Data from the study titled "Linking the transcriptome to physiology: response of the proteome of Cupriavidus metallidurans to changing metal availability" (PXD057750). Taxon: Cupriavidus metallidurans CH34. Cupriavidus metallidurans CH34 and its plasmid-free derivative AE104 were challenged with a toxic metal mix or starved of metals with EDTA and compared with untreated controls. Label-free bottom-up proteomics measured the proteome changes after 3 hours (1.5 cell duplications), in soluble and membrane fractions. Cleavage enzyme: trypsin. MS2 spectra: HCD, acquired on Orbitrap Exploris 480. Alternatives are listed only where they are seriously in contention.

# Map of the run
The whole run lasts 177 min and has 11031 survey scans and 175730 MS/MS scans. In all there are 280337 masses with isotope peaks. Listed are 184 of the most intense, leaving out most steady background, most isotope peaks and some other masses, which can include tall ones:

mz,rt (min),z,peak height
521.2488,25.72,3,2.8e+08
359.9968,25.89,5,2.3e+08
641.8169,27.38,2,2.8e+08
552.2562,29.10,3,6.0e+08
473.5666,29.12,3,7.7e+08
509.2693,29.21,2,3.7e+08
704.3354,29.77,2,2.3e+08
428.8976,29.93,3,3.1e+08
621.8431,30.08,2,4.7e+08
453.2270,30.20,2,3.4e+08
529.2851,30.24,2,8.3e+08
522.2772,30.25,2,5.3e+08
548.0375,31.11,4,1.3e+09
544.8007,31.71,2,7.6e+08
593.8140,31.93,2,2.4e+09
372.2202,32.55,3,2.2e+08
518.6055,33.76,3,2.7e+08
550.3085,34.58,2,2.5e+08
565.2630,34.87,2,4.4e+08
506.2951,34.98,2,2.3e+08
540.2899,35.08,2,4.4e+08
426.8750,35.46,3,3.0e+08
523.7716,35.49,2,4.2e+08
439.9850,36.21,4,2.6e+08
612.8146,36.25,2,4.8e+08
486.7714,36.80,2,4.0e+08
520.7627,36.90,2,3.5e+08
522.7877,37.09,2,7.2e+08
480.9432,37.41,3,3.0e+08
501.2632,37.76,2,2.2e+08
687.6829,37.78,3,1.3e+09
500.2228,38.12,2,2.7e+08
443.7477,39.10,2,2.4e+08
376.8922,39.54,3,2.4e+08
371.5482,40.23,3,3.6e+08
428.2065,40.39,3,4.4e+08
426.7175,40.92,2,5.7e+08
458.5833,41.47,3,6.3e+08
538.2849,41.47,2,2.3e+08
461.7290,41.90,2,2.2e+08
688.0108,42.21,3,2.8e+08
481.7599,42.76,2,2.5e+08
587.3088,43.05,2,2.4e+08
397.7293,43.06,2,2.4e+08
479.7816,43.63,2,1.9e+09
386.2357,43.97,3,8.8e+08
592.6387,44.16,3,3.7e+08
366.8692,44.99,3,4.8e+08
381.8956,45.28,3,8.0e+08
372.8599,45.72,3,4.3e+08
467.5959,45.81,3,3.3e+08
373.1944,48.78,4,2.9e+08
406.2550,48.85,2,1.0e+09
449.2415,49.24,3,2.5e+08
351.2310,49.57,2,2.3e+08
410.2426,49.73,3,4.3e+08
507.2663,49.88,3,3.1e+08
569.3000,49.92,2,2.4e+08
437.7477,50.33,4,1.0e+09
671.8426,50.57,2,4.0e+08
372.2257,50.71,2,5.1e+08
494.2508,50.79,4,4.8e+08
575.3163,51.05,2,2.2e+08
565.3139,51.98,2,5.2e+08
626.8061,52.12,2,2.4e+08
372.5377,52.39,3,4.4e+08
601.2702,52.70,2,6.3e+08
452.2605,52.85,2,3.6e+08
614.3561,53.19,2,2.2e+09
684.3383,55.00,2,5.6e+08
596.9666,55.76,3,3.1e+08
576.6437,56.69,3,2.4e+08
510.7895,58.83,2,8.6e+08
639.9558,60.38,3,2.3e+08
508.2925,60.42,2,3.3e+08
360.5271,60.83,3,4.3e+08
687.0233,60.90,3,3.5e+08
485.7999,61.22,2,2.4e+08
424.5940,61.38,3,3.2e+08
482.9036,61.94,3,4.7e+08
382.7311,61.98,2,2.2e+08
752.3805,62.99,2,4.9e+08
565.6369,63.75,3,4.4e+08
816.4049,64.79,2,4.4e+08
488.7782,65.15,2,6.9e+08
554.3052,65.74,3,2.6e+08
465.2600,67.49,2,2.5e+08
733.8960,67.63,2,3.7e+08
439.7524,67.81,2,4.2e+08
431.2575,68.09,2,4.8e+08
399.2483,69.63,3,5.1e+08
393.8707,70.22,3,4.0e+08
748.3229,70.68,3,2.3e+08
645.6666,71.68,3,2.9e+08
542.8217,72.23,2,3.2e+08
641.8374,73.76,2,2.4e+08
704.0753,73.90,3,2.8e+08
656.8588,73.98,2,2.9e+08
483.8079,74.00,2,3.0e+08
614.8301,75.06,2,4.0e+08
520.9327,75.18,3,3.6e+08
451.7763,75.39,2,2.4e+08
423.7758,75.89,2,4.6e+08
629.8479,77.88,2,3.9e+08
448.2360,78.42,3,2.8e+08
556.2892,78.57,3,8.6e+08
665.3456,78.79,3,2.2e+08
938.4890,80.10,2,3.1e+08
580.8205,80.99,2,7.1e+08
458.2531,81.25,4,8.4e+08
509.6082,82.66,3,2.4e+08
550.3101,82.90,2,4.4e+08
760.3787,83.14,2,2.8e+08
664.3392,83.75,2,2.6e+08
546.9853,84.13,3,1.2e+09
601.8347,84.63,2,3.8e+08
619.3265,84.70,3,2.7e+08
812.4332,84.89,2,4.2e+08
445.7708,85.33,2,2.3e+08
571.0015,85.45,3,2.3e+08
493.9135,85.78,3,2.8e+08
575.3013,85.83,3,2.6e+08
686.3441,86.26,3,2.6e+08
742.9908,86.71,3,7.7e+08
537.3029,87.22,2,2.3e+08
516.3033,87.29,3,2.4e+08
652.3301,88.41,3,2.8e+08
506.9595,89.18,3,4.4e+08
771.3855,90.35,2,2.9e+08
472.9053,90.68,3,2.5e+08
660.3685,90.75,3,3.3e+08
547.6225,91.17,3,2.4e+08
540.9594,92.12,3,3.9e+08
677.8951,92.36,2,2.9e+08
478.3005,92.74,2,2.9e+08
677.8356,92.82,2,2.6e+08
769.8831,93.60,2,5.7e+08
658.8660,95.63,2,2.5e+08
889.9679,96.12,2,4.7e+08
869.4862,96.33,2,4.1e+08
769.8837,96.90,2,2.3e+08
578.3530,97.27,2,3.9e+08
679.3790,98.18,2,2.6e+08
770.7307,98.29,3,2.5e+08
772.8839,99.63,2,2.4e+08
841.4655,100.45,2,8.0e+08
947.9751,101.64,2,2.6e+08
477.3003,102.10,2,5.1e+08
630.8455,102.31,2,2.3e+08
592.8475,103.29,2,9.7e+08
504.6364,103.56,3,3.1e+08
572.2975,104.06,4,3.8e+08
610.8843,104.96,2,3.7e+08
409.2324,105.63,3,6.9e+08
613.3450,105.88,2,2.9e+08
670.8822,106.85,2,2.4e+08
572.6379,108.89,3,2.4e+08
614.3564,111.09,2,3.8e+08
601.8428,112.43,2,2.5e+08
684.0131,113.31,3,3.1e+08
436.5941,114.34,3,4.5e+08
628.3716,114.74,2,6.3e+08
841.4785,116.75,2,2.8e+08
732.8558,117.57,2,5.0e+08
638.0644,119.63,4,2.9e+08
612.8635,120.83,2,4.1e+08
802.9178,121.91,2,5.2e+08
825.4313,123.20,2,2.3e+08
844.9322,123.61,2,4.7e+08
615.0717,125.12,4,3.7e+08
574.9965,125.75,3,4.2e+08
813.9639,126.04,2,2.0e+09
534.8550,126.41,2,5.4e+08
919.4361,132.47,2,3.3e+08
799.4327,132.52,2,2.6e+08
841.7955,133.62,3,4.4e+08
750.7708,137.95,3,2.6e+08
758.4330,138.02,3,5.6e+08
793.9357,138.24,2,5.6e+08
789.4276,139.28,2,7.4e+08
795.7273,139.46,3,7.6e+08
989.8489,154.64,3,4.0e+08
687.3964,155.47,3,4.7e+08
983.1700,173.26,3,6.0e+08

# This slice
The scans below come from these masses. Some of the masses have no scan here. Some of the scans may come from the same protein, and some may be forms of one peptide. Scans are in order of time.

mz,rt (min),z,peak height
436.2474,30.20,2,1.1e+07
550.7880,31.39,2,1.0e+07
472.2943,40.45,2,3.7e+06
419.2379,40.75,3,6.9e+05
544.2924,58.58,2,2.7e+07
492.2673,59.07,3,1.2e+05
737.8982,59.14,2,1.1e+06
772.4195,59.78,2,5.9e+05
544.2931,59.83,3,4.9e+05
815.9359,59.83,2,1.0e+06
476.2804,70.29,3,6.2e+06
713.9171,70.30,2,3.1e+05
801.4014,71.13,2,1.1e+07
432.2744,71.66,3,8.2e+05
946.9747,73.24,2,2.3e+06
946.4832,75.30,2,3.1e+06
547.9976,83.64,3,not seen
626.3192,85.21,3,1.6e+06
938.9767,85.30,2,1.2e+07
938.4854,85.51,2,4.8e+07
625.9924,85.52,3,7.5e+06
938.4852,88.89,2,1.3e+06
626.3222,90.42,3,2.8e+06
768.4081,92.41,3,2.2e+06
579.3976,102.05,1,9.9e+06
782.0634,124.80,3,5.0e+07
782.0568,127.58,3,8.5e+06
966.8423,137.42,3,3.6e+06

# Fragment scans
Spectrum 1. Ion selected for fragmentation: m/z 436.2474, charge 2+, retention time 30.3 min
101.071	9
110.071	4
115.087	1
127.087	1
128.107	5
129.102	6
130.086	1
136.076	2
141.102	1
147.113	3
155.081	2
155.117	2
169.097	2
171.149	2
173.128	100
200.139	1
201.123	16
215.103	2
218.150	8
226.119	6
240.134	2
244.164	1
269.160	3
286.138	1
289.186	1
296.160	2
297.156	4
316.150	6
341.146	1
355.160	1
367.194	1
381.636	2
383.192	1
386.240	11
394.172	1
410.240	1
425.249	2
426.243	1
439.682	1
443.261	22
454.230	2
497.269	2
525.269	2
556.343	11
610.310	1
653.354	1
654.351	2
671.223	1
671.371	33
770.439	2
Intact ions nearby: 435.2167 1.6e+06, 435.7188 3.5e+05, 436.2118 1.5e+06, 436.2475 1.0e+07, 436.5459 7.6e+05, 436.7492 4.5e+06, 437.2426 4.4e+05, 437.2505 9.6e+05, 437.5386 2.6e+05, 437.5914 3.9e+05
Call: TVDIGPAAK (confidence 99%)
Source protein: ABC transporter, periplasmic substrate-binding protein (Rmet_1211, Q1LP29)
Ions assigned: 173.128 (a2) | 671.371 (y7) | 443.261 (y5) | 201.123 (b2) | 386.240 (y4) | 556.343 (y6) | 218.150 (y2) | 226.119 (internal-GPA) | 129.102 (y1-H2O) | 316.150 (b3) | 297.156 (internal-GPAA) | 147.113 (y1) | 240.134 (internal-PAA) | 215.103 (internal-VD) | 169.097 (internal-PA) | 770.439 (y8) | 155.081 (internal-GP) | 654.351 (b7) | 200.139 (y2-H2O) | 289.186 (y3) | 130.086 (y1-NH3) | 286.138 (internal-DIG) | 141.102 (internal-PA-CO) | 383.192 (internal-DIGP) | 653.354 (y7-H2O) | 127.087 (internal-GP-CO)

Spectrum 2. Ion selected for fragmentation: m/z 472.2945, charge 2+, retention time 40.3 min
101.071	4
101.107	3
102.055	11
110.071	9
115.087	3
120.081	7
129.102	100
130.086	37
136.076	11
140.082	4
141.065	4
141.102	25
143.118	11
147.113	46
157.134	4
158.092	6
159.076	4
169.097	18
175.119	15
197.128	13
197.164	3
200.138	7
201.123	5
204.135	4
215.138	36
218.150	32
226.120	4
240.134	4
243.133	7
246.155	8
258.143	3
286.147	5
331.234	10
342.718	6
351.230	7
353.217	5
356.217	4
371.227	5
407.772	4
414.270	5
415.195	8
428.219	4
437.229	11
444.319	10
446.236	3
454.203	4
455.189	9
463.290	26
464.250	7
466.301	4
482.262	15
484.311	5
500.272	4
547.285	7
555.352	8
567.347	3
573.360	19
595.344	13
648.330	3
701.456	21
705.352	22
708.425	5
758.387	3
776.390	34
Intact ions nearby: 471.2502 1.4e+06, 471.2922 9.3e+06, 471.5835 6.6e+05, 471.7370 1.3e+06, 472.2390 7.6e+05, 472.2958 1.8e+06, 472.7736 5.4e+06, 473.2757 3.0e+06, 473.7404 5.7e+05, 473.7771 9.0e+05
Call: ELKELLAK (confidence 99%)
Source protein: ABC transporter, periplasmic substrate-binding protein (Rmet_1211, Q1LP29)
Ions assigned: 129.102 (y1-H2O) | 147.113 (y1) | 130.086 (y1-NH3) | 215.138 (a2) | 218.150 (y2) | 463.290 (prec-H2O(2+)) | 701.456 (y6) | 573.360 (y5) | 482.262 (b4-H2O) | 595.344 (b5-H2O) | 102.055 (a1) | 331.234 (y3) | 444.319 (y4) | 555.352 (y5-H2O) | 351.230 (y6(2+)) | 200.138 (y2-H2O) | 243.133 (b2) | 342.718 (y6-NH3(2+)) | 708.425 (b6-H2O) | 484.311 (internal-LKEL) | 201.123 (y2-NH3) | 371.227 (b3) | 353.217 (b3-H2O) | 356.217 (internal-ELL) | 407.772 (y7(2+)) | 240.134 (internal-KE-H2O) | 500.272 (b4) | 258.143 (internal-KE) | 101.107 (imm(K))

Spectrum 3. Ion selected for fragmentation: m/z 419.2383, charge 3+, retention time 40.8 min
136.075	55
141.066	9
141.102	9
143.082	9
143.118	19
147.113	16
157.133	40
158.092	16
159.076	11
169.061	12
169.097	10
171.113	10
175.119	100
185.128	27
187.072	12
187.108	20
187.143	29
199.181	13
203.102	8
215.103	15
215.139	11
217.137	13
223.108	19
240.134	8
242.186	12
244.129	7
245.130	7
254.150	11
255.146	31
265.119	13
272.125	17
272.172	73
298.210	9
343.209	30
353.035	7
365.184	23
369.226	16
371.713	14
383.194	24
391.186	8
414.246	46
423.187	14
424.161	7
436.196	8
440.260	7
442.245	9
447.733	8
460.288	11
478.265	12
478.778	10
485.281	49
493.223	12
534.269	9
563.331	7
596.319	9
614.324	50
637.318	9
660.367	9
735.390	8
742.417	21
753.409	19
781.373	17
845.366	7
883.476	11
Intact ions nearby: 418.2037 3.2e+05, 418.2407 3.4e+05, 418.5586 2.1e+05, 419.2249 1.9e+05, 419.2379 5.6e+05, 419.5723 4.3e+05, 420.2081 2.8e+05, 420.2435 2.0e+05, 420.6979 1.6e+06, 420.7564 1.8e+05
Call: EGLTLKEAAAPR (confidence 99%)
Source protein: ABC transporter, periplasmic substrate-binding protein (Rmet_1211, Q1LP29)
Ions assigned: 175.119 (y1) | 272.172 (y2) | 614.324 (y6) | 485.281 (y5) | 414.246 (y4) | 255.146 (y2-NH3) | 343.209 (y3) | 187.143 (internal-LT-CO) | 383.194 (b4-H2O) | 742.417 (y7) | 753.409 (b7-H2O) | 143.118 (internal-GL-CO) | 272.125 (internal-EAA) | 158.092 (y1-NH3) | 371.713 (y7(2+)) | 169.061 (b2-H2O) | 187.072 (b2) | 242.186 (internal-LK) | 215.139 (internal-LT) | 159.076 (a2) | 169.097 (internal-AP) | 478.778 (y9(2+)) | 171.113 (internal-GL) | 143.082 (internal-AA) | 596.319 (y6-H2O) | 141.102 (internal-AP-CO) | 240.134 (internal-AAP)

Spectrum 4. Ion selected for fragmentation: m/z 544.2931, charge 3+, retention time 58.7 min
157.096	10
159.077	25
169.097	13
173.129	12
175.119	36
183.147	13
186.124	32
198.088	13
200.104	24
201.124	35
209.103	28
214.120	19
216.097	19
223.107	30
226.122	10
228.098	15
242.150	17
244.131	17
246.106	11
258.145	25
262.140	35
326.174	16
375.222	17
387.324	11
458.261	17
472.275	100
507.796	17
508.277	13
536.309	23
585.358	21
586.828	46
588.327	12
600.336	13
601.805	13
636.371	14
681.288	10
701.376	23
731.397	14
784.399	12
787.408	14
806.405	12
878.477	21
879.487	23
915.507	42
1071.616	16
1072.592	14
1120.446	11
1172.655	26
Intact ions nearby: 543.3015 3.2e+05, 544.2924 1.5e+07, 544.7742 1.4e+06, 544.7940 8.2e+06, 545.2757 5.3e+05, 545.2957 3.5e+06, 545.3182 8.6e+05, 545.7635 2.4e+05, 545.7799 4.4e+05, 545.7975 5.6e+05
Call: SGTNVTGVSDKLPLDK (confidence 99%)
Source protein: ABC transporter, periplasmic substrate-binding protein (Rmet_1211, Q1LP29)
Ions assigned: 472.275 (y4) | 586.828 (y11(2+)) | 915.507 (y8) | 201.124 (internal-VT) | 262.140 (y2) | 186.124 (internal-NV-CO) | 1172.655 (y11) | 159.077 (internal-GT) | 258.145 (internal-VTG) | 536.309 (y10(2+)) | 585.358 (y5) | 216.097 (internal-TN) | 214.120 (internal-NV) | 507.796 (y9(2+)) | 458.261 (y8(2+)) | 244.131 (y2-H2O) | 375.222 (y3) | 326.174 (internal-PLD) | 1071.616 (y10) | 228.098 (b3-H2O) | 636.371 (y12(2+)) | 198.088 (internal-TN-H2O) | 173.129 (internal-VT-CO) | 246.106 (b3) | 157.096 (internal-GV)

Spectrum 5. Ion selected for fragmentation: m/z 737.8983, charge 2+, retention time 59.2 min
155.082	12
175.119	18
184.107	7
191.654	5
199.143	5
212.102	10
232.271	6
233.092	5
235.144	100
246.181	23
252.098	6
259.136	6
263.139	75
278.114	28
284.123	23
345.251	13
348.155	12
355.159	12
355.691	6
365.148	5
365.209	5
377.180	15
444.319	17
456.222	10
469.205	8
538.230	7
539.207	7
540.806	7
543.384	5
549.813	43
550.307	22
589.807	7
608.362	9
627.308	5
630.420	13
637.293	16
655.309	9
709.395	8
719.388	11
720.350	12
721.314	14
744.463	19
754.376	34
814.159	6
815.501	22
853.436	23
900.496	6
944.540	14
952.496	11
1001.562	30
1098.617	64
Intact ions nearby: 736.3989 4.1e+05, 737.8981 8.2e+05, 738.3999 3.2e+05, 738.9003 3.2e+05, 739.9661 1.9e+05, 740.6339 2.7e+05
Call: VYNPGEANSVVVVK (confidence 99%)
Source protein: ABC transporter, periplasmic substrate-binding protein (Rmet_1211, Q1LP29)
Ions assigned: 235.144 (a2) | 263.139 (b2) | 1098.617 (y11) | 549.813 (y11(2+)) | 1001.562 (y10) | 278.114 (internal-YN) | 284.123 (internal-PGE) | 246.181 (y2) | 815.501 (y8) | 744.463 (y7) | 444.319 (y4) | 377.180 (b3) | 944.540 (y9) | 630.420 (y6) | 345.251 (y3) | 155.082 (internal-PG) | 355.159 (internal-PGEA) | 456.222 (b4-H2O) | 212.102 (internal-NP) | 469.205 (internal-PGEAN) | 184.107 (internal-NP-CO) | 540.806 (y11-H2O(2+)) | 543.384 (y5) | 199.143 (internal-VV)

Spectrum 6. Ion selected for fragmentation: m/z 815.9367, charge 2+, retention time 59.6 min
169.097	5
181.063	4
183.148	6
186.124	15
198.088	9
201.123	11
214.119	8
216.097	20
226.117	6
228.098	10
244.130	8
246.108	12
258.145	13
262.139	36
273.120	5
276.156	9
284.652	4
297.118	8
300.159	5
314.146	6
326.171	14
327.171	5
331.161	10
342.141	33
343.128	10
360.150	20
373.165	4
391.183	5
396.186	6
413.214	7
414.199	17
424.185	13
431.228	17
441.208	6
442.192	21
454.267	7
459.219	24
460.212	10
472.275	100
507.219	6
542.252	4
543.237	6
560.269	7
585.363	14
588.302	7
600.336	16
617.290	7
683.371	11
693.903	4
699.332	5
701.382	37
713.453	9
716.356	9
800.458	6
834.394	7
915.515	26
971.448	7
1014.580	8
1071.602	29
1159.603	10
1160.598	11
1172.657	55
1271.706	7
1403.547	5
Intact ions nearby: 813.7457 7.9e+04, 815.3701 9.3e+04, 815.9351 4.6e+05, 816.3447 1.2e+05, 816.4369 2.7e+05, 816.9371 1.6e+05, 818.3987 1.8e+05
Same neutral mass as scan 4, at another charge. Recurring here: that scan's b3, y2, y4, y5, y8, y10 and y11.
Call: SGTNVTGVSDKLPLDK (confidence 99%)
Source protein: ABC transporter, periplasmic substrate-binding protein (Rmet_1211, Q1LP29)
Ions assigned: 472.275 (y4) | 1172.657 (y11) | 262.139 (y2) | 342.141 (b4-H2O) | 1071.602 (y10) | 915.515 (y8) | 459.219 (b5) | 442.192 (b5-NH3) | 360.150 (b4) | 216.097 (internal-TN) | 186.124 (internal-NV-CO) | 326.171 (internal-PLD) | 585.363 (y5) | 258.145 (internal-VTG) | 246.108 (b3) | 201.123 (internal-VT) | 1160.598 (b12 13C) | 331.161 (internal-SDK) | 228.098 (b3-H2O) | 343.128 (b4-NH3) | 1159.603 (b12) | 198.088 (internal-TN-H2O) | 713.453 (y6) | 716.356 (b8) | 1014.580 (y9) | 214.119 (internal-NV) | 244.130 (y2-H2O) | 1271.706 (y12) | 454.267 (y4-H2O) | 617.290 (b7) | 560.269 (b6) | 441.208 (b5-H2O) | 543.237 (b6-NH3) | 273.120 (internal-GTN) | 699.332 (b8-NH3) | 542.252 (b6-H2O)

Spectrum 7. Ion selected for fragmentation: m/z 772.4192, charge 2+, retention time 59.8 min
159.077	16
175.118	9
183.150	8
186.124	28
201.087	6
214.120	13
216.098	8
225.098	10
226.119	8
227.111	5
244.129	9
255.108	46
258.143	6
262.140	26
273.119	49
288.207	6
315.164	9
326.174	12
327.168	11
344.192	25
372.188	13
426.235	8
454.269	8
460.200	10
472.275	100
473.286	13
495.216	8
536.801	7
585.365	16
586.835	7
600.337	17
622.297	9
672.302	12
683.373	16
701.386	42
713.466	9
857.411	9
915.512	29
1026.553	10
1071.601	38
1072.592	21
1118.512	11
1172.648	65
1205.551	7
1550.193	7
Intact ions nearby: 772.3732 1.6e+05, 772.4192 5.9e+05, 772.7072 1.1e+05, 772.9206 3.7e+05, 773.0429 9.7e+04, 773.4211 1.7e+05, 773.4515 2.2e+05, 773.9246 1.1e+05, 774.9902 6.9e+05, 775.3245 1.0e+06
Compared with scan 4, this peptide measures about 87.03 Da lighter. Recurring here: that scan's y2, y4, y5, y8, y10, y11 and y11(2+). Shifted by that mass: that scan's b3 to 159.077 (b2 here).
Call: GTNVTGVSDKLPLDK (confidence 99%)
Source protein: ABC transporter, periplasmic substrate-binding protein (Rmet_1211, Q1LP29)
Ions assigned: 472.275 (y4) | 1172.648 (y11) | 273.119 (b3) | 255.108 (b3-H2O) | 1071.601 (y10) | 915.512 (y8) | 186.124 (internal-NV-CO) | 262.140 (y2) | 344.192 (a4) | 585.365 (y5) | 159.077 (b2) | 372.188 (b4) | 214.120 (internal-NV) | 713.466 (y6) | 244.129 (y2-H2O) | 315.164 (internal-TNV) | 216.098 (internal-TN) | 454.269 (y4-H2O) | 586.835 (y11(2+)) | 258.143 (internal-VTG)

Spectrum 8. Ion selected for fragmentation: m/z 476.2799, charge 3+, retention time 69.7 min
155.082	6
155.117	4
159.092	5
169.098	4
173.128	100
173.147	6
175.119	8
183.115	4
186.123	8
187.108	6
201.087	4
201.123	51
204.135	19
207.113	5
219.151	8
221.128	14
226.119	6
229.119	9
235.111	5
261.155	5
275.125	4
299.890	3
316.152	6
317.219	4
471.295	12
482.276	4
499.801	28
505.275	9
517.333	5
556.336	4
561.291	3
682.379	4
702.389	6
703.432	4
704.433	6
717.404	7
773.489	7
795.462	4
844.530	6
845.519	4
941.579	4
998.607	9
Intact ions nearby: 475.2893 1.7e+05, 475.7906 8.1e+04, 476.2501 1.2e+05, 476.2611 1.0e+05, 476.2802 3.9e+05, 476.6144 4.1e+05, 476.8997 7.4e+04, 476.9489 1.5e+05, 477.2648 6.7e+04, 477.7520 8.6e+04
Compared with scan 1, the neutral mass is about 555.34 Da heavier. Recurring here: scan 1's b2 and b3. Shifted by that mass: scan 1's y2 to 773.489 (y7 here), y3 to 844.530 (y8 here), y4 to 941.579 (y9 here), y5 to 998.607 (y10 here).
Call: TVDIGPAAK[+57.0215]SLIGK (confidence 75%); else another sequence or form (confidence 25%)
Source protein: ABC transporter, periplasmic substrate-binding protein (Rmet_1211, Q1LP29), if the peptide is right
Ions assigned: 173.128 (a2) | 201.123 (b2) | 499.801 (y10(2+)) | 204.135 (y2) | 471.295 (y9(2+)) | 998.607 (y10) | 229.119 (internal-DI) | 186.123 (y2-H2O) | 773.489 (y7) | 844.530 (y8) | 155.082 (internal-GP) | 226.119 (internal-GPA) | 316.152 (b3) | 187.108 (y2-NH3) | 517.333 (y5) | 183.115 (b2-H2O) | 317.219 (y3) | 941.579 (y9) | 169.098 (internal-PA)

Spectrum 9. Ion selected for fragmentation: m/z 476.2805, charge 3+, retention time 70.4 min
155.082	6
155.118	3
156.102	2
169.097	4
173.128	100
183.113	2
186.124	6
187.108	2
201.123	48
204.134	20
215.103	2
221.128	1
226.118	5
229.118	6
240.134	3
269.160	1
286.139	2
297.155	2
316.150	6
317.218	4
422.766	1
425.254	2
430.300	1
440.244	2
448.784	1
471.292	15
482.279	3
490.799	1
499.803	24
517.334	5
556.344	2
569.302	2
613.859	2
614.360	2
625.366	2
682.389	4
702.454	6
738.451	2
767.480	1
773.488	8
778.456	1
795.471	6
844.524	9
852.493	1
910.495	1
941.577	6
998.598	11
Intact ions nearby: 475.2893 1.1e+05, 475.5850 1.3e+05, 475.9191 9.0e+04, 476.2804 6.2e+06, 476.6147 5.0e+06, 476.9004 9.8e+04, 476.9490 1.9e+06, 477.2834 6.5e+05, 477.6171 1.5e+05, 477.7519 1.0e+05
Relative to scan 1, this peptide measures about 555.34 Da heavier. Shared peaks include scan 1's b2 and b3. Moved by the same mass: scan 1's y1 to 702.454 (y6 here), y2 to 773.488 (y7 here), y3 to 844.524 (y8 here), y4 to 941.577 (y9 here), y5 to 998.598 (y10 here).
Call: TVDIGPAAK[+57.0215]SLIGK (confidence 90%)
Source protein: ABC transporter, periplasmic substrate-binding protein (Rmet_1211, Q1LP29)
Ions assigned: 173.128 (a2) | 201.123 (b2) | 499.803 (y10(2+)) | 204.134 (y2) | 471.292 (y9(2+)) | 998.598 (y10) | 844.524 (y8) | 773.488 (y7) | 941.577 (y9) | 229.118 (internal-DI) | 155.082 (internal-GP) | 186.124 (y2-H2O) | 316.150 (b3) | 702.454 (y6) | 226.118 (internal-GPA) | 517.334 (y5) | 317.218 (y3) | 169.097 (internal-PA) | 240.134 (internal-PAA) | 625.366 (internal-PAAK[+57.0215]SL) | 187.108 (y2-NH3) | 286.139 (internal-DIG) | 183.113 (b2-H2O) | 556.344 (y11(2+)) | 297.155 (internal-GPAA) | 614.360 (y12(2+) 13C) | 215.103 (internal-VD) | 425.254 (internal-PAAK[+57.0215]) | 613.859 (y12(2+)) | 422.766 (y8(2+)) | 430.300 (y4) | 490.799 (y10-H2O(2+)) | 910.495 (b9)

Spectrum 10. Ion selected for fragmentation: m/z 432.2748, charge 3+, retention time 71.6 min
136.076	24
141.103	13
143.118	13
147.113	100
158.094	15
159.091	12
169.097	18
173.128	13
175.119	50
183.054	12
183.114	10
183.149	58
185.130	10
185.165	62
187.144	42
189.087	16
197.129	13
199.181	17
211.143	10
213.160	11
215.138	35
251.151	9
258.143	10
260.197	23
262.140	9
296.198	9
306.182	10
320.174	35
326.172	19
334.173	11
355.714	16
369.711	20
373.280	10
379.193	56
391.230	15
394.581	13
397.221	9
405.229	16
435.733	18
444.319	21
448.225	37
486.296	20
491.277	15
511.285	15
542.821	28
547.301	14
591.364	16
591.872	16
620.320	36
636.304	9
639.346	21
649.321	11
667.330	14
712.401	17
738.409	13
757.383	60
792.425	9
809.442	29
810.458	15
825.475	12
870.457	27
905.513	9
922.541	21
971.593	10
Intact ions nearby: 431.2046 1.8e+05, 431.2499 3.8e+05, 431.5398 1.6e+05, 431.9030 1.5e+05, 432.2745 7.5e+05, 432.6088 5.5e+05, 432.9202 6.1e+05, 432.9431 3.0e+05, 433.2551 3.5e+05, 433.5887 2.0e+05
Call: LPLDK[+57.0215]QVALIK (confidence 70%); else another sequence or form (confidence 30%)
Source protein: ABC transporter, periplasmic substrate-binding protein (Rmet_1211, Q1LP29), if the peptide is right
Ions assigned: 147.113 (y1) | 183.149 (a2) | 187.144 (y3(2+)) | 260.197 (y2) | 444.319 (y4) | 922.541 (b8) | 639.346 (internal-PLDK[+57.0215]Q) | 486.296 (y8(2+)) | 326.172 (internal-PLD) | 591.872 (y10(2+) 13C) | 591.364 (y10(2+)) | 511.285 (internal-PLDK[+57.0215]) | 738.409 (internal-PLDK[+57.0215]QV) | 394.581 (y10(3+)) | 211.143 (b2) | 971.593 (y8) | 373.280 (y3) | 905.513 (b8-NH3)

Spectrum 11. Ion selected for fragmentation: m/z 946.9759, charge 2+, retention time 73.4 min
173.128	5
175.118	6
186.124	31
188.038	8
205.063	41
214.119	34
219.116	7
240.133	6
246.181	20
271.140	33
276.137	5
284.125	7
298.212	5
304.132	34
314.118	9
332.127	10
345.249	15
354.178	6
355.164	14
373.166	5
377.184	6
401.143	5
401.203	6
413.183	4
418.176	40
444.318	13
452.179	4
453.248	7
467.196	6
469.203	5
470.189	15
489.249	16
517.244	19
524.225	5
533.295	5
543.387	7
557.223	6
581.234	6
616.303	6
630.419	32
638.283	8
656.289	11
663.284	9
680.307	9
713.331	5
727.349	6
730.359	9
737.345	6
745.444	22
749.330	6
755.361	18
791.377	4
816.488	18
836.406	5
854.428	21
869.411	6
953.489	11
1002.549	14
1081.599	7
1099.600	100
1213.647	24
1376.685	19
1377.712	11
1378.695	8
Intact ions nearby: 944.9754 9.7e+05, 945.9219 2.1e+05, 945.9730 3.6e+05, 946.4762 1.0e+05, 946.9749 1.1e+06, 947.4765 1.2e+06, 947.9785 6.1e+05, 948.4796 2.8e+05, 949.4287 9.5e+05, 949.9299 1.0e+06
Compared with scan 5, this peptide measures about 418.16 Da heavier. The peaks in common include scan 5's y2, y3, y4, y5 and y6.
Call: NVGM[+15.9949]VYNPGEAN[+0.9840]SVVVVK (confidence 99%)
Source protein: ABC transporter, periplasmic substrate-binding protein (Rmet_1211, Q1LP29)
Ions assigned: 1099.600 (y11) | 205.063 (internal-GM[+15.9949]) | 418.176 (b4) | 304.132 (internal-VGM[+15.9949]) | 214.119 (b2) | 271.140 (b3) | 630.419 (y6) | 186.124 (a2) | 1213.647 (y12) | 745.444 (y7) | 246.181 (y2) | 517.244 (b5) | 816.488 (y8) | 489.249 (a5) | 345.249 (y3) | 470.189 (internal-PGEAN[+0.9840]) | 355.164 (internal-PGEA) | 1002.549 (y10) | 444.318 (y4) | 663.284 (b6-NH3) | 680.307 (b6) | 1081.599 (y11-H2O) | 543.387 (y5) | 453.248 (b5-CH4SO) | 284.125 (internal-PGE) | 401.203 (internal-N[+0.9840]SVV) | 377.184 (internal-VYN) | 354.178 (b4-CH4SO) | 557.223 (internal-PGEAN[+0.9840]S) | 467.196 (internal-GM[+15.9949]VY) | 298.212 (internal-VVV)

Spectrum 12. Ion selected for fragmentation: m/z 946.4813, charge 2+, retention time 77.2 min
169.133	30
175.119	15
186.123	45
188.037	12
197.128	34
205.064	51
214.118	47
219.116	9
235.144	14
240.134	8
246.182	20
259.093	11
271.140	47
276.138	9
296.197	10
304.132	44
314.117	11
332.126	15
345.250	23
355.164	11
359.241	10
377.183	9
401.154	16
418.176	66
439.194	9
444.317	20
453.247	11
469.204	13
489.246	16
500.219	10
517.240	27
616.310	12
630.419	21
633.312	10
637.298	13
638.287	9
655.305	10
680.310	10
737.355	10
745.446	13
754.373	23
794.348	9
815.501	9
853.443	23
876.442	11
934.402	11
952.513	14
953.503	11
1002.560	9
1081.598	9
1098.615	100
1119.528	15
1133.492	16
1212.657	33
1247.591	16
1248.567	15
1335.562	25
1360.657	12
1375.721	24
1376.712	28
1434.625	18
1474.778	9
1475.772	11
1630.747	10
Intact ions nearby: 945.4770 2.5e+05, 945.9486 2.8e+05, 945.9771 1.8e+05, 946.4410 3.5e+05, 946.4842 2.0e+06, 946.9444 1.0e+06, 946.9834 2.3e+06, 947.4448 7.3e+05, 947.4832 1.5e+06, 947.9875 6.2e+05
Against scan 11, the neutral mass is about 0.99 Da lighter. Recurring here: scan 11's b3, b4, b5, b6, y2, y3, y4 and y6. Moved by the same mass: scan 11's y8 to 815.501, y11 to 1098.615, y12 to 1212.657.
Call: NVGM[+15.9949]VYNPGEANSVVVVK (confidence 99%)
Source protein: ABC transporter, periplasmic substrate-binding protein (Rmet_1211, Q1LP29)
Ions assigned: 1098.615 (y11) | 418.176 (b4) | 205.064 (internal-GM[+15.9949]) | 271.140 (b3) | 214.118 (b2) | 186.123 (a2) | 304.132 (internal-VGM[+15.9949]) | 1212.657 (y12) | 517.240 (b5) | 1375.721 (y13) | 345.250 (y3) | 630.419 (y6) | 246.182 (y2) | 444.317 (y4) | 489.246 (a5) | 401.154 (b4-NH3) | 469.204 (internal-PGEAN) | 616.310 (b6-CH4SO) | 1475.772 (y14 13C) | 453.247 (b5-CH4SO) | 355.164 (internal-PGEA) | 680.310 (b6) | 500.219 (b5-NH3) | 794.348 (b7) | 377.183 (internal-VYN) | 815.501 (y8) | 1474.778 (y14) | 1081.598 (y11-NH3)

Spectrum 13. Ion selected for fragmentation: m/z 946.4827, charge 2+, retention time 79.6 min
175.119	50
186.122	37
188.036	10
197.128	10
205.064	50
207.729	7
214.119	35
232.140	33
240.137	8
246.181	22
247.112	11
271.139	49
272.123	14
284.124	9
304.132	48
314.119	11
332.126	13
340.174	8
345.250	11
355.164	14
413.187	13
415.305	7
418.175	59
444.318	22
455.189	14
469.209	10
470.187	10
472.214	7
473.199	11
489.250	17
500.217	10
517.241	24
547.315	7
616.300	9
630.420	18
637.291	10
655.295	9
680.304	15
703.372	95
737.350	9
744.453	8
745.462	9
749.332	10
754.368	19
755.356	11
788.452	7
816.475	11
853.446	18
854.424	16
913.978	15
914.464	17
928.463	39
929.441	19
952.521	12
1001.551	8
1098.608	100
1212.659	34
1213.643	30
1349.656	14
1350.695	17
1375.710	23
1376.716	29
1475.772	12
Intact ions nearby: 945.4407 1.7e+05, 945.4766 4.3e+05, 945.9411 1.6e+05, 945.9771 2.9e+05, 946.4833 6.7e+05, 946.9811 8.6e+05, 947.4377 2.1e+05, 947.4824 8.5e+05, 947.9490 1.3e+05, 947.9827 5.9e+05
The same precursor as scan 12, but 2 min later. Shared peaks include scan 12's b6, y2, y3, y4, y6, y11, y12 and y13.
Call: NVGM[+15.9949]VYNPGEANSVVVVK (confidence 99%)
Source protein: ABC transporter, periplasmic substrate-binding protein (Rmet_1211, Q1LP29)
Ions assigned: 1098.608 (y11) | 418.175 (b4) | 271.139 (b3) | 304.132 (internal-VGM[+15.9949]) | 186.122 (a2) | 214.119 (b2) | 1212.659 (y12) | 1376.716 (y13 13C) | 517.241 (b5) | 1375.710 (y13) | 444.318 (y4) | 246.181 (y2) | 630.420 (y6) | 489.250 (a5) | 680.304 (b6) | 345.250 (y3) | 500.217 (b5-NH3) | 284.124 (internal-PGE) | 744.453 (y7) | 1001.551 (y10)

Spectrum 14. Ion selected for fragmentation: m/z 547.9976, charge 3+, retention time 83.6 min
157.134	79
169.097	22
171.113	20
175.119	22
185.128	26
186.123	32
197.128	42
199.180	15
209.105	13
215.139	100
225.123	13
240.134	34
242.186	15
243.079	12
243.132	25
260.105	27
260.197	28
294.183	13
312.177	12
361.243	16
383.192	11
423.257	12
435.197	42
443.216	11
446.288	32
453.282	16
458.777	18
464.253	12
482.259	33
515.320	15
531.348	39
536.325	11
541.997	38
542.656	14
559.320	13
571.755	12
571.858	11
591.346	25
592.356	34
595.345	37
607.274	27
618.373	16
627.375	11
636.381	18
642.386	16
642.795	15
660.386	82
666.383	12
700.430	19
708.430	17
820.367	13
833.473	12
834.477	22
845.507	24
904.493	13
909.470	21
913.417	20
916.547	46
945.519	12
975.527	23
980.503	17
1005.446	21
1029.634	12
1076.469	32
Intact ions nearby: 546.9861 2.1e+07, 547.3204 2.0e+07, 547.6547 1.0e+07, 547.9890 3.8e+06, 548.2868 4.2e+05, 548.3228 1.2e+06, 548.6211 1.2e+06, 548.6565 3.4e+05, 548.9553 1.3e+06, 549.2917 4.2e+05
Compared with scan 2, this peptide measures about 698.40 Da heavier. Shared peaks include scan 2's b2. Moved by the same mass, divided by the ion's charge: that scan's y1 to 845.507 (y7 here), y2 to 916.547 (y8 here), y3 to 1029.634 (y9 here), y6(2+) to 700.430 (y12(2+) here).
Call: ELKELLAK[+57.0215]EGLTLK (confidence 90%)
Source protein: ABC transporter, periplasmic substrate-binding protein (Rmet_1211, Q1LP29)
Ions assigned: 215.139 (a2) | 660.386 (y6) | 157.134 (internal-LA-CO) | 916.547 (y8) | 531.348 (y5) | 541.997 (prec-H2O(3+)) | 595.345 (b5-H2O) | 482.259 (b4-H2O) | 260.197 (y2) | 185.128 (internal-LA) | 243.132 (b2) | 845.507 (y7) | 171.113 (internal-GL) | 700.430 (y12(2+)) | 636.381 (y11(2+)) | 458.777 (y8(2+)) | 708.430 (b6-H2O) | 642.386 (y6-H2O) | 361.243 (y3) | 515.320 (y9(2+)) | 242.186 (y2-H2O) | 225.123 (b2-H2O) | 1029.634 (y9) | 423.257 (y7(2+)) | 627.375 (y11-H2O(2+)) | 571.858 (y10(2+))

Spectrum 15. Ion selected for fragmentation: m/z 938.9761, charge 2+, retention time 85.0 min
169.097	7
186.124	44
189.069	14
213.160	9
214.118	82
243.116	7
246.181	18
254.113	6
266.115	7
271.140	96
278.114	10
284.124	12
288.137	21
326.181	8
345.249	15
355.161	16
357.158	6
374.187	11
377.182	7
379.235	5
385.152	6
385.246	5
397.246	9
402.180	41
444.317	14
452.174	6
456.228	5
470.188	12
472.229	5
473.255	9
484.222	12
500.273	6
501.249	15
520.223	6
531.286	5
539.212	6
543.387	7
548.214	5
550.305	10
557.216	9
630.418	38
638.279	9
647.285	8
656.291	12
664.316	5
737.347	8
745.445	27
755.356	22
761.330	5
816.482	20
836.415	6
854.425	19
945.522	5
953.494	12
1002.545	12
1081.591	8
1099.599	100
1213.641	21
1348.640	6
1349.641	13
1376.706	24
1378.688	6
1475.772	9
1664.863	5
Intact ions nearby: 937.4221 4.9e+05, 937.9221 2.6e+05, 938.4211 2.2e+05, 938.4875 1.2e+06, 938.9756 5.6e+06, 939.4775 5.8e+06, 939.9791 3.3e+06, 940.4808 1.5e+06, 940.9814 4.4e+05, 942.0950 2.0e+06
Relative to scan 11, the neutral mass is about 16.00 Da lighter. The peaks in common include scan 11's y4, y5, y6, y7, y8, y10, y11 and y12. Shifted by that mass: that scan's b4 to 402.180, b5 to 501.249, b6 to 664.316.
Call: NVGMVYNPGEAN[+0.9840]SVVVVK (confidence 99%)
Source protein: ABC transporter, periplasmic substrate-binding protein (Rmet_1211, Q1LP29)
Ions assigned: 1099.599 (y11) | 271.140 (b3) | 214.118 (b2) | 186.124 (a2) | 402.180 (b4) | 630.418 (y6) | 745.445 (y7) | 1376.706 (y13) | 288.137 (internal-VGM) | 1213.641 (y12) | 816.482 (y8) | 246.181 (y2) | 355.161 (internal-PGEA) | 345.249 (y3) | 501.249 (b5) | 444.317 (y4) | 189.069 (internal-GM) | 470.188 (internal-PGEAN[+0.9840]) | 1002.545 (y10) | 284.124 (internal-PGE) | 484.222 (b5-NH3) | 374.187 (a4) | 278.114 (internal-YN) | 550.305 (y11(2+)) | 557.216 (internal-PGEAN[+0.9840]S) | 473.255 (a5) | 1475.772 (y14) | 647.285 (b6-NH3) | 1081.591 (y11-H2O) | 543.387 (y5) | 266.115 (internal-PGE-H2O) | 377.182 (internal-VYN) | 385.152 (b4-NH3) | 254.113 (b3-NH3) | 761.330 (b7-NH3) | 664.316 (b6) | 945.522 (y9) | 385.246 (internal-SVVV)

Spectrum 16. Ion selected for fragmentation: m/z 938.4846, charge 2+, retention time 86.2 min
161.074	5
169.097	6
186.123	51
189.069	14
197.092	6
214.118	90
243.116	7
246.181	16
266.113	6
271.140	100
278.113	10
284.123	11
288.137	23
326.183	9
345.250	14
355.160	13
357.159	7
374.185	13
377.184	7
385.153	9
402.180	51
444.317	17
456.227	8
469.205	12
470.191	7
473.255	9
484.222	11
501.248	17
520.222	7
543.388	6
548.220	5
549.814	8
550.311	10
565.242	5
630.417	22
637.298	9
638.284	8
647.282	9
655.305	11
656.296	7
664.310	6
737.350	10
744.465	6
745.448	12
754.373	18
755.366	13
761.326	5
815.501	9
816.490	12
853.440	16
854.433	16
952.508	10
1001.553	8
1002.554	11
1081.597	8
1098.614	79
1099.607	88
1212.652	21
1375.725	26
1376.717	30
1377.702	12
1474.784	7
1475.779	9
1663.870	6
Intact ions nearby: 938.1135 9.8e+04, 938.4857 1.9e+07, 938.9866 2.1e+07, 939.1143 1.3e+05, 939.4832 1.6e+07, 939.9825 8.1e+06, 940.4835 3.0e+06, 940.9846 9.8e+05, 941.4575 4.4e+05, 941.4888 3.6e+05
Compared with scan 15, this peptide measures about 0.98 Da lighter. The peaks in common include scan 15's b4, b5, b6, y2, y3, y4, y5 and y6. Shifted by that mass, divided by the ion's charge: that scan's y7 to 744.465, y8 to 815.501, y10 to 1001.553, y11 to 1098.614, y11(2+) to 549.814.
Call: NVGMVYNPGEANSVVVVK (confidence 99%)
Source protein: ABC transporter, periplasmic substrate-binding protein (Rmet_1211, Q1LP29)
Ions assigned: 271.140 (b3) | 214.118 (b2) | 1098.614 (y11) | 186.123 (a2) | 402.180 (b4) | 1375.725 (y13) | 288.137 (internal-VGM) | 630.417 (y6) | 1212.652 (y12) | 501.248 (b5) | 444.317 (y4) | 246.181 (y2) | 345.250 (y3) | 189.069 (internal-GM) | 374.185 (a4) | 355.160 (internal-PGEA) | 469.205 (internal-PGEAN) | 484.222 (b5-NH3) | 284.123 (internal-PGE) | 278.113 (internal-YN) | 550.311 (y11(2+) 13C) | 1475.779 (y14 13C) | 815.501 (y8) | 385.153 (b4-NH3) | 647.282 (b6-NH3) | 473.255 (a5) | 549.814 (y11(2+)) | 1081.597 (y11-NH3) | 1001.553 (y10) | 1474.784 (y14) | 377.184 (internal-VYN) | 266.113 (internal-PGE-H2O) | 543.388 (y5) | 664.310 (b6) | 744.465 (y7) | 197.092 (b2-NH3) | 161.074 (internal-GM-CO) | 761.326 (b7-NH3)

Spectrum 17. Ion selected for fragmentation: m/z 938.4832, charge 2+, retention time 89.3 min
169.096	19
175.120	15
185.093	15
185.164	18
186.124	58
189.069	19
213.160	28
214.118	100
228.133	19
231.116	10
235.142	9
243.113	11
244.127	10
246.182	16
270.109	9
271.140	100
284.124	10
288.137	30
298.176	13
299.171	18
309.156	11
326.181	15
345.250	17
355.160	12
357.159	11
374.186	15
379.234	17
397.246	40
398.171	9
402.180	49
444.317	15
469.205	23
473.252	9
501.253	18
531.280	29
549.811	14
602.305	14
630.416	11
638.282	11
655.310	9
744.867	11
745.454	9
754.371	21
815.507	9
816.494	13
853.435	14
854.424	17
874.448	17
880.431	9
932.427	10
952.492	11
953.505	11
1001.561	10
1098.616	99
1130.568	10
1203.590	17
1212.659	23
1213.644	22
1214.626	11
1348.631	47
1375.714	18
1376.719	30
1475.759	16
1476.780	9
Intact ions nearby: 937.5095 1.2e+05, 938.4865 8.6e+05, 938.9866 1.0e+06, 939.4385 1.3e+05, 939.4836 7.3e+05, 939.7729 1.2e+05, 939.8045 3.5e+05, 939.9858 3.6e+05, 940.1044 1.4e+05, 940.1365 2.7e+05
The same precursor as scan 16, but 3 min later. The peaks in common include that scan's y3, y4, y6, y10, y11, y11(2+), y12 and y13.
Call: NVGMVYNPGEANSVVVVK (confidence 99%)
Source protein: ABC transporter, periplasmic substrate-binding protein (Rmet_1211, Q1LP29)
Ions assigned: 271.140 (b3) | 214.118 (b2) | 1098.616 (y11) | 186.124 (a2) | 402.180 (b4) | 288.137 (internal-VGM) | 1376.719 (y13 13C) | 469.205 (internal-PGEAN) | 1212.659 (y12) | 189.069 (internal-GM) | 501.253 (b5) | 1375.714 (y13) | 345.250 (y3) | 246.182 (y2) | 374.186 (a4) | 444.317 (y4) | 549.811 (y11(2+)) | 355.160 (internal-PGEA) | 630.416 (y6) | 1001.561 (y10) | 231.116 (internal-MV) | 284.124 (internal-PGE) | 932.427 (b9) | 473.252 (a5)

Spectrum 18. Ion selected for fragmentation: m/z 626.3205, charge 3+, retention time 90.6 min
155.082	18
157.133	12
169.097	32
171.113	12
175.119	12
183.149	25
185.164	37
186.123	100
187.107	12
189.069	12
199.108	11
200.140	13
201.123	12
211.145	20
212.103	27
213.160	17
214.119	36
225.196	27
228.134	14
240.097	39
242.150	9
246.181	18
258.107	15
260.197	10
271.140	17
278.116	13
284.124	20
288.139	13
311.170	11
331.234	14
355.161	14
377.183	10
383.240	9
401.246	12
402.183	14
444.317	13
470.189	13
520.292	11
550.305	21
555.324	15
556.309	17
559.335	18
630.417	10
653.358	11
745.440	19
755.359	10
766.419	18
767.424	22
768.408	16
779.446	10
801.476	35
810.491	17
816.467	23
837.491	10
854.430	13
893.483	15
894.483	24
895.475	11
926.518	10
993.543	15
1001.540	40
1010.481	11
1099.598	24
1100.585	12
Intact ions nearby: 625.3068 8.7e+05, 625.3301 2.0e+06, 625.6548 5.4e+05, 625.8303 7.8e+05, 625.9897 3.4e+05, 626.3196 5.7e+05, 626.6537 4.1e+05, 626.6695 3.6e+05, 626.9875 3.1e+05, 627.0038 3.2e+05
The same neutral mass as scan 15, in a different charge state, but 6 min later. The peaks in common include scan 15's b3, b4, y2, y4, y6, y7, y11 and y11(2+).
Call: NVGMVYNPGEAN[+0.9840]SVVVVK (confidence 98%)
Source protein: ABC transporter, periplasmic substrate-binding protein (Rmet_1211, Q1LP29)
Ions assigned: 186.123 (a2) | 240.097 (internal-GEA-H2O) | 214.119 (b2) | 1099.598 (y11) | 550.305 (y11(2+)) | 284.124 (internal-PGE) | 745.440 (y7) | 246.181 (y2) | 271.140 (b3) | 258.107 (internal-GEA) | 402.183 (b4) | 355.161 (internal-PGEA) | 288.139 (internal-VGM) | 444.317 (y4) | 470.189 (internal-PGEAN[+0.9840]) | 630.417 (y6) | 377.183 (internal-VYN)

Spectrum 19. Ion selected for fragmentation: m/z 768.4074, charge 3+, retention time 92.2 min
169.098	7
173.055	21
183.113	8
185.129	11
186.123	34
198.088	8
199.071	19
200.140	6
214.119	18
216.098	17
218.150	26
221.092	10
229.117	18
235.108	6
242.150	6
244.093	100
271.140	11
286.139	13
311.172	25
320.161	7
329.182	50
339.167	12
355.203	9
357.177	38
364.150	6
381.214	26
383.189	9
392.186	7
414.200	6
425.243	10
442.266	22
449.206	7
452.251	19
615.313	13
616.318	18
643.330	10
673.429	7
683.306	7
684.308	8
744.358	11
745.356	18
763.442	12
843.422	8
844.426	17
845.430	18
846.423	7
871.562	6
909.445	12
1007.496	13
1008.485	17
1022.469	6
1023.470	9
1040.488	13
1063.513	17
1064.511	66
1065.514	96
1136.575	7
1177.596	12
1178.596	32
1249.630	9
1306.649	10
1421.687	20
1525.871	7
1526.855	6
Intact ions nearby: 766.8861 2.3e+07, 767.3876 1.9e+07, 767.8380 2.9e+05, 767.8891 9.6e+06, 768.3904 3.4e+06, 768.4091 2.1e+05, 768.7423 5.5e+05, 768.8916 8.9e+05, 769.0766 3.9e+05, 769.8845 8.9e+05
Call: NVGMVYNPGEANSVVVVK[+57.0215]ELK (confidence 25%); else NVGMVYNPGEANSVVVVKELK[+57.0215] (confidence 10%); else another sequence or form (confidence 65%)
Source protein: ABC transporter, periplasmic substrate-binding protein (Rmet_1211, Q1LP29), if the peptide is right
Ions assigned (best match): 186.123 (a2) | 214.119 (b2) | 763.442 (y14(2+)) | 271.140 (b3) | 1525.871 (y14) | 673.429 (y5) | 871.562 (y7)

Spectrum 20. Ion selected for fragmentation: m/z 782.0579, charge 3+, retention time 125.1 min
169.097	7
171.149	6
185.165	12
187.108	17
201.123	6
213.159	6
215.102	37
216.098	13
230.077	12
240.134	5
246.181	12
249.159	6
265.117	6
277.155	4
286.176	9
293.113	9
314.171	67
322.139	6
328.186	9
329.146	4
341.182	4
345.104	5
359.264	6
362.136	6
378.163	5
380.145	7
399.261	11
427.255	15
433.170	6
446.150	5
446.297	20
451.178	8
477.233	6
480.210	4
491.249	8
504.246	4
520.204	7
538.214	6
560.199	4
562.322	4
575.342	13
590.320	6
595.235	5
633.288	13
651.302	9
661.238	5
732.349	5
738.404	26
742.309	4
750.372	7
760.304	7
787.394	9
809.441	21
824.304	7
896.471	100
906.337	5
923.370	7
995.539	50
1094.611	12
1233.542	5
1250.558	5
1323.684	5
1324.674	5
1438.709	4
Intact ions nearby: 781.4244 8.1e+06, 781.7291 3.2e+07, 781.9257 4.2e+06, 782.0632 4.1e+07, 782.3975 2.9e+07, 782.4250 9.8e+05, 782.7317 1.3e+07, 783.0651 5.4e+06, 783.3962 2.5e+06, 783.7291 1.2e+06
Call: VDVIYTNTDN[+0.9840]NVVSAYESLVK (confidence 50%); else VDVIYTNTDNN[+0.9840]VVSAYESLVK (confidence 45%)
Source protein: ABC transporter, periplasmic substrate-binding protein (Rmet_1211, Q1LP29)
Ions assigned (best match): 896.471 (y8) | 314.171 (b3) | 995.539 (y9) | 215.102 (b2) | 738.404 (y6) | 809.441 (y7) | 446.297 (y4) | 187.108 (a2) | 427.255 (b4) | 216.098 (internal-TN) | 575.342 (y5) | 230.077 (internal-N[+0.9840]N) | 246.181 (y2) | 1094.611 (y10) | 185.165 (internal-VI-CO) | 399.261 (a4) | 293.113 (internal-YE) | 787.394 (b7-H2O) | 328.186 (internal-DVI) | 286.176 (a3) | 491.249 (internal-DVIY) | 380.145 (internal-YES) | 590.320 (b5) | 265.117 (internal-YT) | 213.159 (internal-VI) | 322.139 (internal-SAY) | 359.264 (y3) | 201.123 (internal-SL) | 249.159 (internal-IY-CO) | 362.136 (internal-YES-H2O) | 345.104 (internal-DN[+0.9840]N) | 446.150 (internal-NTDN[+0.9840]) | 1250.558 (b11) | 1323.684 (y12) | 480.210 (internal-YTNT) | 329.146 (internal-N[+0.9840]NV) | 1438.709 (y13) | 277.155 (internal-IY) | 562.322 (a5)

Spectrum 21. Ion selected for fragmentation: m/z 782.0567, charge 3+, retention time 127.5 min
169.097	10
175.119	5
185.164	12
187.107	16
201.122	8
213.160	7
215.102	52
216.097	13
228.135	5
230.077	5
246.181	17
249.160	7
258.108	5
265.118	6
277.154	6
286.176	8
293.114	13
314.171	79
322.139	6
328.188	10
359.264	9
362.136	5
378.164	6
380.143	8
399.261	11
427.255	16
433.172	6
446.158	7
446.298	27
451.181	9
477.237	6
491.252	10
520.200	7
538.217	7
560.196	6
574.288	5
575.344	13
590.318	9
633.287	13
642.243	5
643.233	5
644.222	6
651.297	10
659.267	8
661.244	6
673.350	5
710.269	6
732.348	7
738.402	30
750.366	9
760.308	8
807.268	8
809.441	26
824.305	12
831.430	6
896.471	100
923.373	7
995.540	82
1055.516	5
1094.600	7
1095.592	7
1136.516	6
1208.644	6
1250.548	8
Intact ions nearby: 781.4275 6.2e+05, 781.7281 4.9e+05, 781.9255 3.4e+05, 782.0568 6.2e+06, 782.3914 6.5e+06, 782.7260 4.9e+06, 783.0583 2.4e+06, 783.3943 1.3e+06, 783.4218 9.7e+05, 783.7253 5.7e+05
Call: VDVIYTN[+0.9840]TDNNVVSAYESLVK (confidence 50%); else VDVIYTNTDN[+0.9840]NVVSAYESLVK (confidence 40%); else VDVIYTNTDNN[+0.9840]VVSAYESLVK (confidence 5%)
Source protein: ABC transporter, periplasmic substrate-binding protein (Rmet_1211, Q1LP29)
Ions assigned (best match): 896.471 (y8) | 995.540 (y9) | 314.171 (b3) | 215.102 (b2) | 738.402 (y6) | 446.298 (y4) | 809.441 (y7) | 246.181 (y2) | 427.255 (b4) | 187.107 (a2) | 293.114 (internal-YE) | 575.344 (y5) | 185.164 (internal-VI-CO) | 399.261 (a4) | 491.252 (internal-DVIY) | 328.188 (internal-DVI) | 359.264 (y3) | 590.318 (b5) | 451.181 (internal-SAYE) | 286.176 (a3) | 1250.548 (b11) | 380.143 (internal-YTN[+0.9840]) | 201.122 (internal-SL) | 213.160 (internal-VI) | 1094.600 (y10) | 249.160 (internal-IY-CO) | 322.139 (internal-SAY) | 277.154 (internal-IY) | 265.118 (internal-YT) | 1136.516 (b10) | 1208.644 (y11) | 362.136 (internal-YTN[+0.9840]-H2O) | 673.350 (b6-H2O) | 230.077 (internal-DN)

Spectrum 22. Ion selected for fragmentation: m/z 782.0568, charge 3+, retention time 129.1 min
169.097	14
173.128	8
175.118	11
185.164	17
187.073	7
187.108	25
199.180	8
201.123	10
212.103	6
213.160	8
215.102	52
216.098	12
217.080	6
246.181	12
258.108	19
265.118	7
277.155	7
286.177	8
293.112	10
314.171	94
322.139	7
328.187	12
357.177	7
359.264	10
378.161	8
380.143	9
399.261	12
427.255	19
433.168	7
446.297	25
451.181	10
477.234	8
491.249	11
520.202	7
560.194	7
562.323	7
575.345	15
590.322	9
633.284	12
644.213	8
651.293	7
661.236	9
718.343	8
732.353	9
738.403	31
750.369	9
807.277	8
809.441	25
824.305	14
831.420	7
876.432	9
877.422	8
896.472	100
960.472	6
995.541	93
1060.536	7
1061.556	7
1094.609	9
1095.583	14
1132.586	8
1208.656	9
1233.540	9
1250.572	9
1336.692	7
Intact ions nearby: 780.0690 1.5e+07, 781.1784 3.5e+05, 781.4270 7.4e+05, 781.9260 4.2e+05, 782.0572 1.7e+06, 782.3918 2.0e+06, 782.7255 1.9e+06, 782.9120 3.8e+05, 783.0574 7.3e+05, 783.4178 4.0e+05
Call: VDVIYTN[+0.9840]TDNNVVSAYESLVK (confidence 60%); else VDVIYTNTDN[+0.9840]NVVSAYESLVK (confidence 30%); else VDVIYTNTDNN[+0.9840]VVSAYESLVK (confidence 5%)
Source protein: ABC transporter, periplasmic substrate-binding protein (Rmet_1211, Q1LP29)
Ions assigned (best match): 896.472 (y8) | 314.171 (b3) | 995.541 (y9) | 215.102 (b2) | 738.403 (y6) | 187.108 (a2) | 809.441 (y7) | 446.297 (y4) | 427.255 (b4) | 185.164 (internal-VI-CO) | 575.345 (y5) | 246.181 (y2) | 399.261 (a4) | 328.187 (internal-DVI) | 491.249 (internal-DVIY) | 359.264 (y3) | 293.112 (internal-YE) | 201.123 (internal-SL) | 451.181 (internal-SAYE) | 590.322 (b5) | 1094.609 (y10) | 380.143 (internal-YTN[+0.9840]) | 1208.656 (y11) | 213.160 (internal-VI) | 286.177 (a3) | 173.128 (internal-SL-CO) | 265.118 (internal-YT) | 322.139 (internal-SAY) | 277.155 (internal-IY) | 562.323 (a5) | 217.080 (internal-TN[+0.9840])

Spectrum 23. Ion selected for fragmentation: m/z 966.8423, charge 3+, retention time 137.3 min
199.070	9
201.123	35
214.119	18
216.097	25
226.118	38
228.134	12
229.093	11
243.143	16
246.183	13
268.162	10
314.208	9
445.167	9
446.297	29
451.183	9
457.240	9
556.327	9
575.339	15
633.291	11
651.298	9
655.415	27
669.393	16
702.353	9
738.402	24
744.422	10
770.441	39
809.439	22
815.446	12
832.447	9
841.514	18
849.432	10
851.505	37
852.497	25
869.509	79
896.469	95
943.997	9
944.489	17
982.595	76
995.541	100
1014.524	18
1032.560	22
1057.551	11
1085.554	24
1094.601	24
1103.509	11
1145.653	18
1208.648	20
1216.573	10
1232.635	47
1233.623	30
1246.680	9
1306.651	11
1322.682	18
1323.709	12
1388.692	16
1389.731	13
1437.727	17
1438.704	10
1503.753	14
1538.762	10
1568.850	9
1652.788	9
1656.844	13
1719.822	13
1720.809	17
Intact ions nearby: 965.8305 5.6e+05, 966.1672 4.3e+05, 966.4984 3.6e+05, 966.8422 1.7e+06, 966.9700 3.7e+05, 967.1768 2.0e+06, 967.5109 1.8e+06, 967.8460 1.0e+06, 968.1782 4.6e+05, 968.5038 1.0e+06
Call: SLIGK[+57.0215]VDVIYTNTDNNVVSAYESLVK (confidence 70%); else another sequence or form (confidence 30%)
Source protein: ABC transporter, periplasmic substrate-binding protein (Rmet_1211, Q1LP29), if the peptide is right
Ions assigned: 995.541 (y9) | 896.469 (y8) | 869.509 (b8) | 982.595 (b9) | 770.441 (b7) | 851.505 (b8-H2O) | 201.123 (b2) | 446.297 (y4) | 655.415 (b6) | 216.097 (internal-TN) | 1094.601 (y10) | 738.402 (y6) | 809.439 (y7) | 1208.648 (y11) | 1145.653 (b10) | 1322.682 (y12) | 841.514 (a8) | 214.119 (internal-NV) | 1437.727 (y13) | 243.143 (internal-GK[+57.0215]) | 575.339 (y5) | 246.183 (y2) | 229.093 (internal-NN) | 1538.762 (y14) | 445.167 (internal-NTDN) | 457.240 (internal-GK[+57.0215]VD) | 451.183 (internal-SAYE) | 314.208 (b3) | 1652.788 (y15)

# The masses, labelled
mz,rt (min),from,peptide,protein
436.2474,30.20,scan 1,TVDIGPAAK,"ABC transporter, periplasmic substrate-binding protein (Q1LP29)"
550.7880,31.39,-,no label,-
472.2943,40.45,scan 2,ELKELLAK,"ABC transporter, periplasmic substrate-binding protein (Q1LP29)"
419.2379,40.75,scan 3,EGLTLKEAAAPR,"ABC transporter, periplasmic substrate-binding protein (Q1LP29)"
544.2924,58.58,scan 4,SGTNVTGVSDKLPLDK,"ABC transporter, periplasmic substrate-binding protein (Q1LP29)"
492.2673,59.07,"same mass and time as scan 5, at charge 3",VYNPGEANSVVVVK,"ABC transporter, periplasmic substrate-binding protein (Q1LP29)"
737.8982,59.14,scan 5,VYNPGEANSVVVVK,"ABC transporter, periplasmic substrate-binding protein (Q1LP29)"
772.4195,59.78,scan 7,GTNVTGVSDKLPLDK,"ABC transporter, periplasmic substrate-binding protein (Q1LP29)"
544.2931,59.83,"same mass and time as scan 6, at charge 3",SGTNVTGVSDKLPLDK,"ABC transporter, periplasmic substrate-binding protein (Q1LP29)"
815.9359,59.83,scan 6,SGTNVTGVSDKLPLDK,"ABC transporter, periplasmic substrate-binding protein (Q1LP29)"
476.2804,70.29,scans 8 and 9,TVDIGPAAK[+57.0215]SLIGK,"ABC transporter, periplasmic substrate-binding protein (Q1LP29)"
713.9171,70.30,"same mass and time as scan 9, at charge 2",TVDIGPAAK[+57.0215]SLIGK,"ABC transporter, periplasmic substrate-binding protein (Q1LP29)"
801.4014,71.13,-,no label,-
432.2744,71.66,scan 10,LPLDK[+57.0215]QVALIK (uncertain),"ABC transporter, periplasmic substrate-binding protein (Q1LP29), if the peptide is right"
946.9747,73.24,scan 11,NVGM[+15.9949]VYNPGEAN[+0.9840]SVVVVK,"ABC transporter, periplasmic substrate-binding protein (Q1LP29)"
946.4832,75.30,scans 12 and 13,NVGM[+15.9949]VYNPGEANSVVVVK,"ABC transporter, periplasmic substrate-binding protein (Q1LP29)"
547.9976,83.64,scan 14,ELKELLAK[+57.0215]EGLTLK,"ABC transporter, periplasmic substrate-binding protein (Q1LP29)"
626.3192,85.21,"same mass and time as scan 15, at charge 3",NVGMVYNPGEAN[+0.9840]SVVVVK,"ABC transporter, periplasmic substrate-binding protein (Q1LP29)"
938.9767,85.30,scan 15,NVGMVYNPGEAN[+0.9840]SVVVVK,"ABC transporter, periplasmic substrate-binding protein (Q1LP29)"
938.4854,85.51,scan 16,NVGMVYNPGEANSVVVVK,"ABC transporter, periplasmic substrate-binding protein (Q1LP29)"
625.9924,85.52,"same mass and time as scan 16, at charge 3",NVGMVYNPGEANSVVVVK,"ABC transporter, periplasmic substrate-binding protein (Q1LP29)"
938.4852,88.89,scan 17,NVGMVYNPGEANSVVVVK,"ABC transporter, periplasmic substrate-binding protein (Q1LP29)"
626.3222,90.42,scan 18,NVGMVYNPGEAN[+0.9840]SVVVVK,"ABC transporter, periplasmic substrate-binding protein (Q1LP29)"
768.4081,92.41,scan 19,NVGMVYNPGEANSVVVVK[+57.0215]ELK (only a guess),"ABC transporter, periplasmic substrate-binding protein (Q1LP29), if the peptide is right"
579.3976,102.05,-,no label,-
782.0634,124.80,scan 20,VDVIYTNTDN[+0.9840]NVVSAYESLVK (site uncertain),"ABC transporter, periplasmic substrate-binding protein (Q1LP29)"
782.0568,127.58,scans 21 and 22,VDVIYTN[+0.9840]TDNNVVSAYESLVK (site uncertain),"ABC transporter, periplasmic substrate-binding protein (Q1LP29)"
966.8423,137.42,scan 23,SLIGK[+57.0215]VDVIYTNTDNNVVSAYESLVK (uncertain),"ABC transporter, periplasmic substrate-binding protein (Q1LP29), if the peptide is right"

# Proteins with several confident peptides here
- Scans 1, 2, 3, 4, 5, 6, 7, 9, 11, 12, 13, 14, 15, 16, 17, 18, 20, 21 and 22: 10 peptides of ABC transporter, periplasmic substrate-binding protein (Rmet_1211, Q1LP29). These scans cover residues 133-148 and 162-234 of its 323 residues. Scans 8, 10, 19 and 23 may belong here too.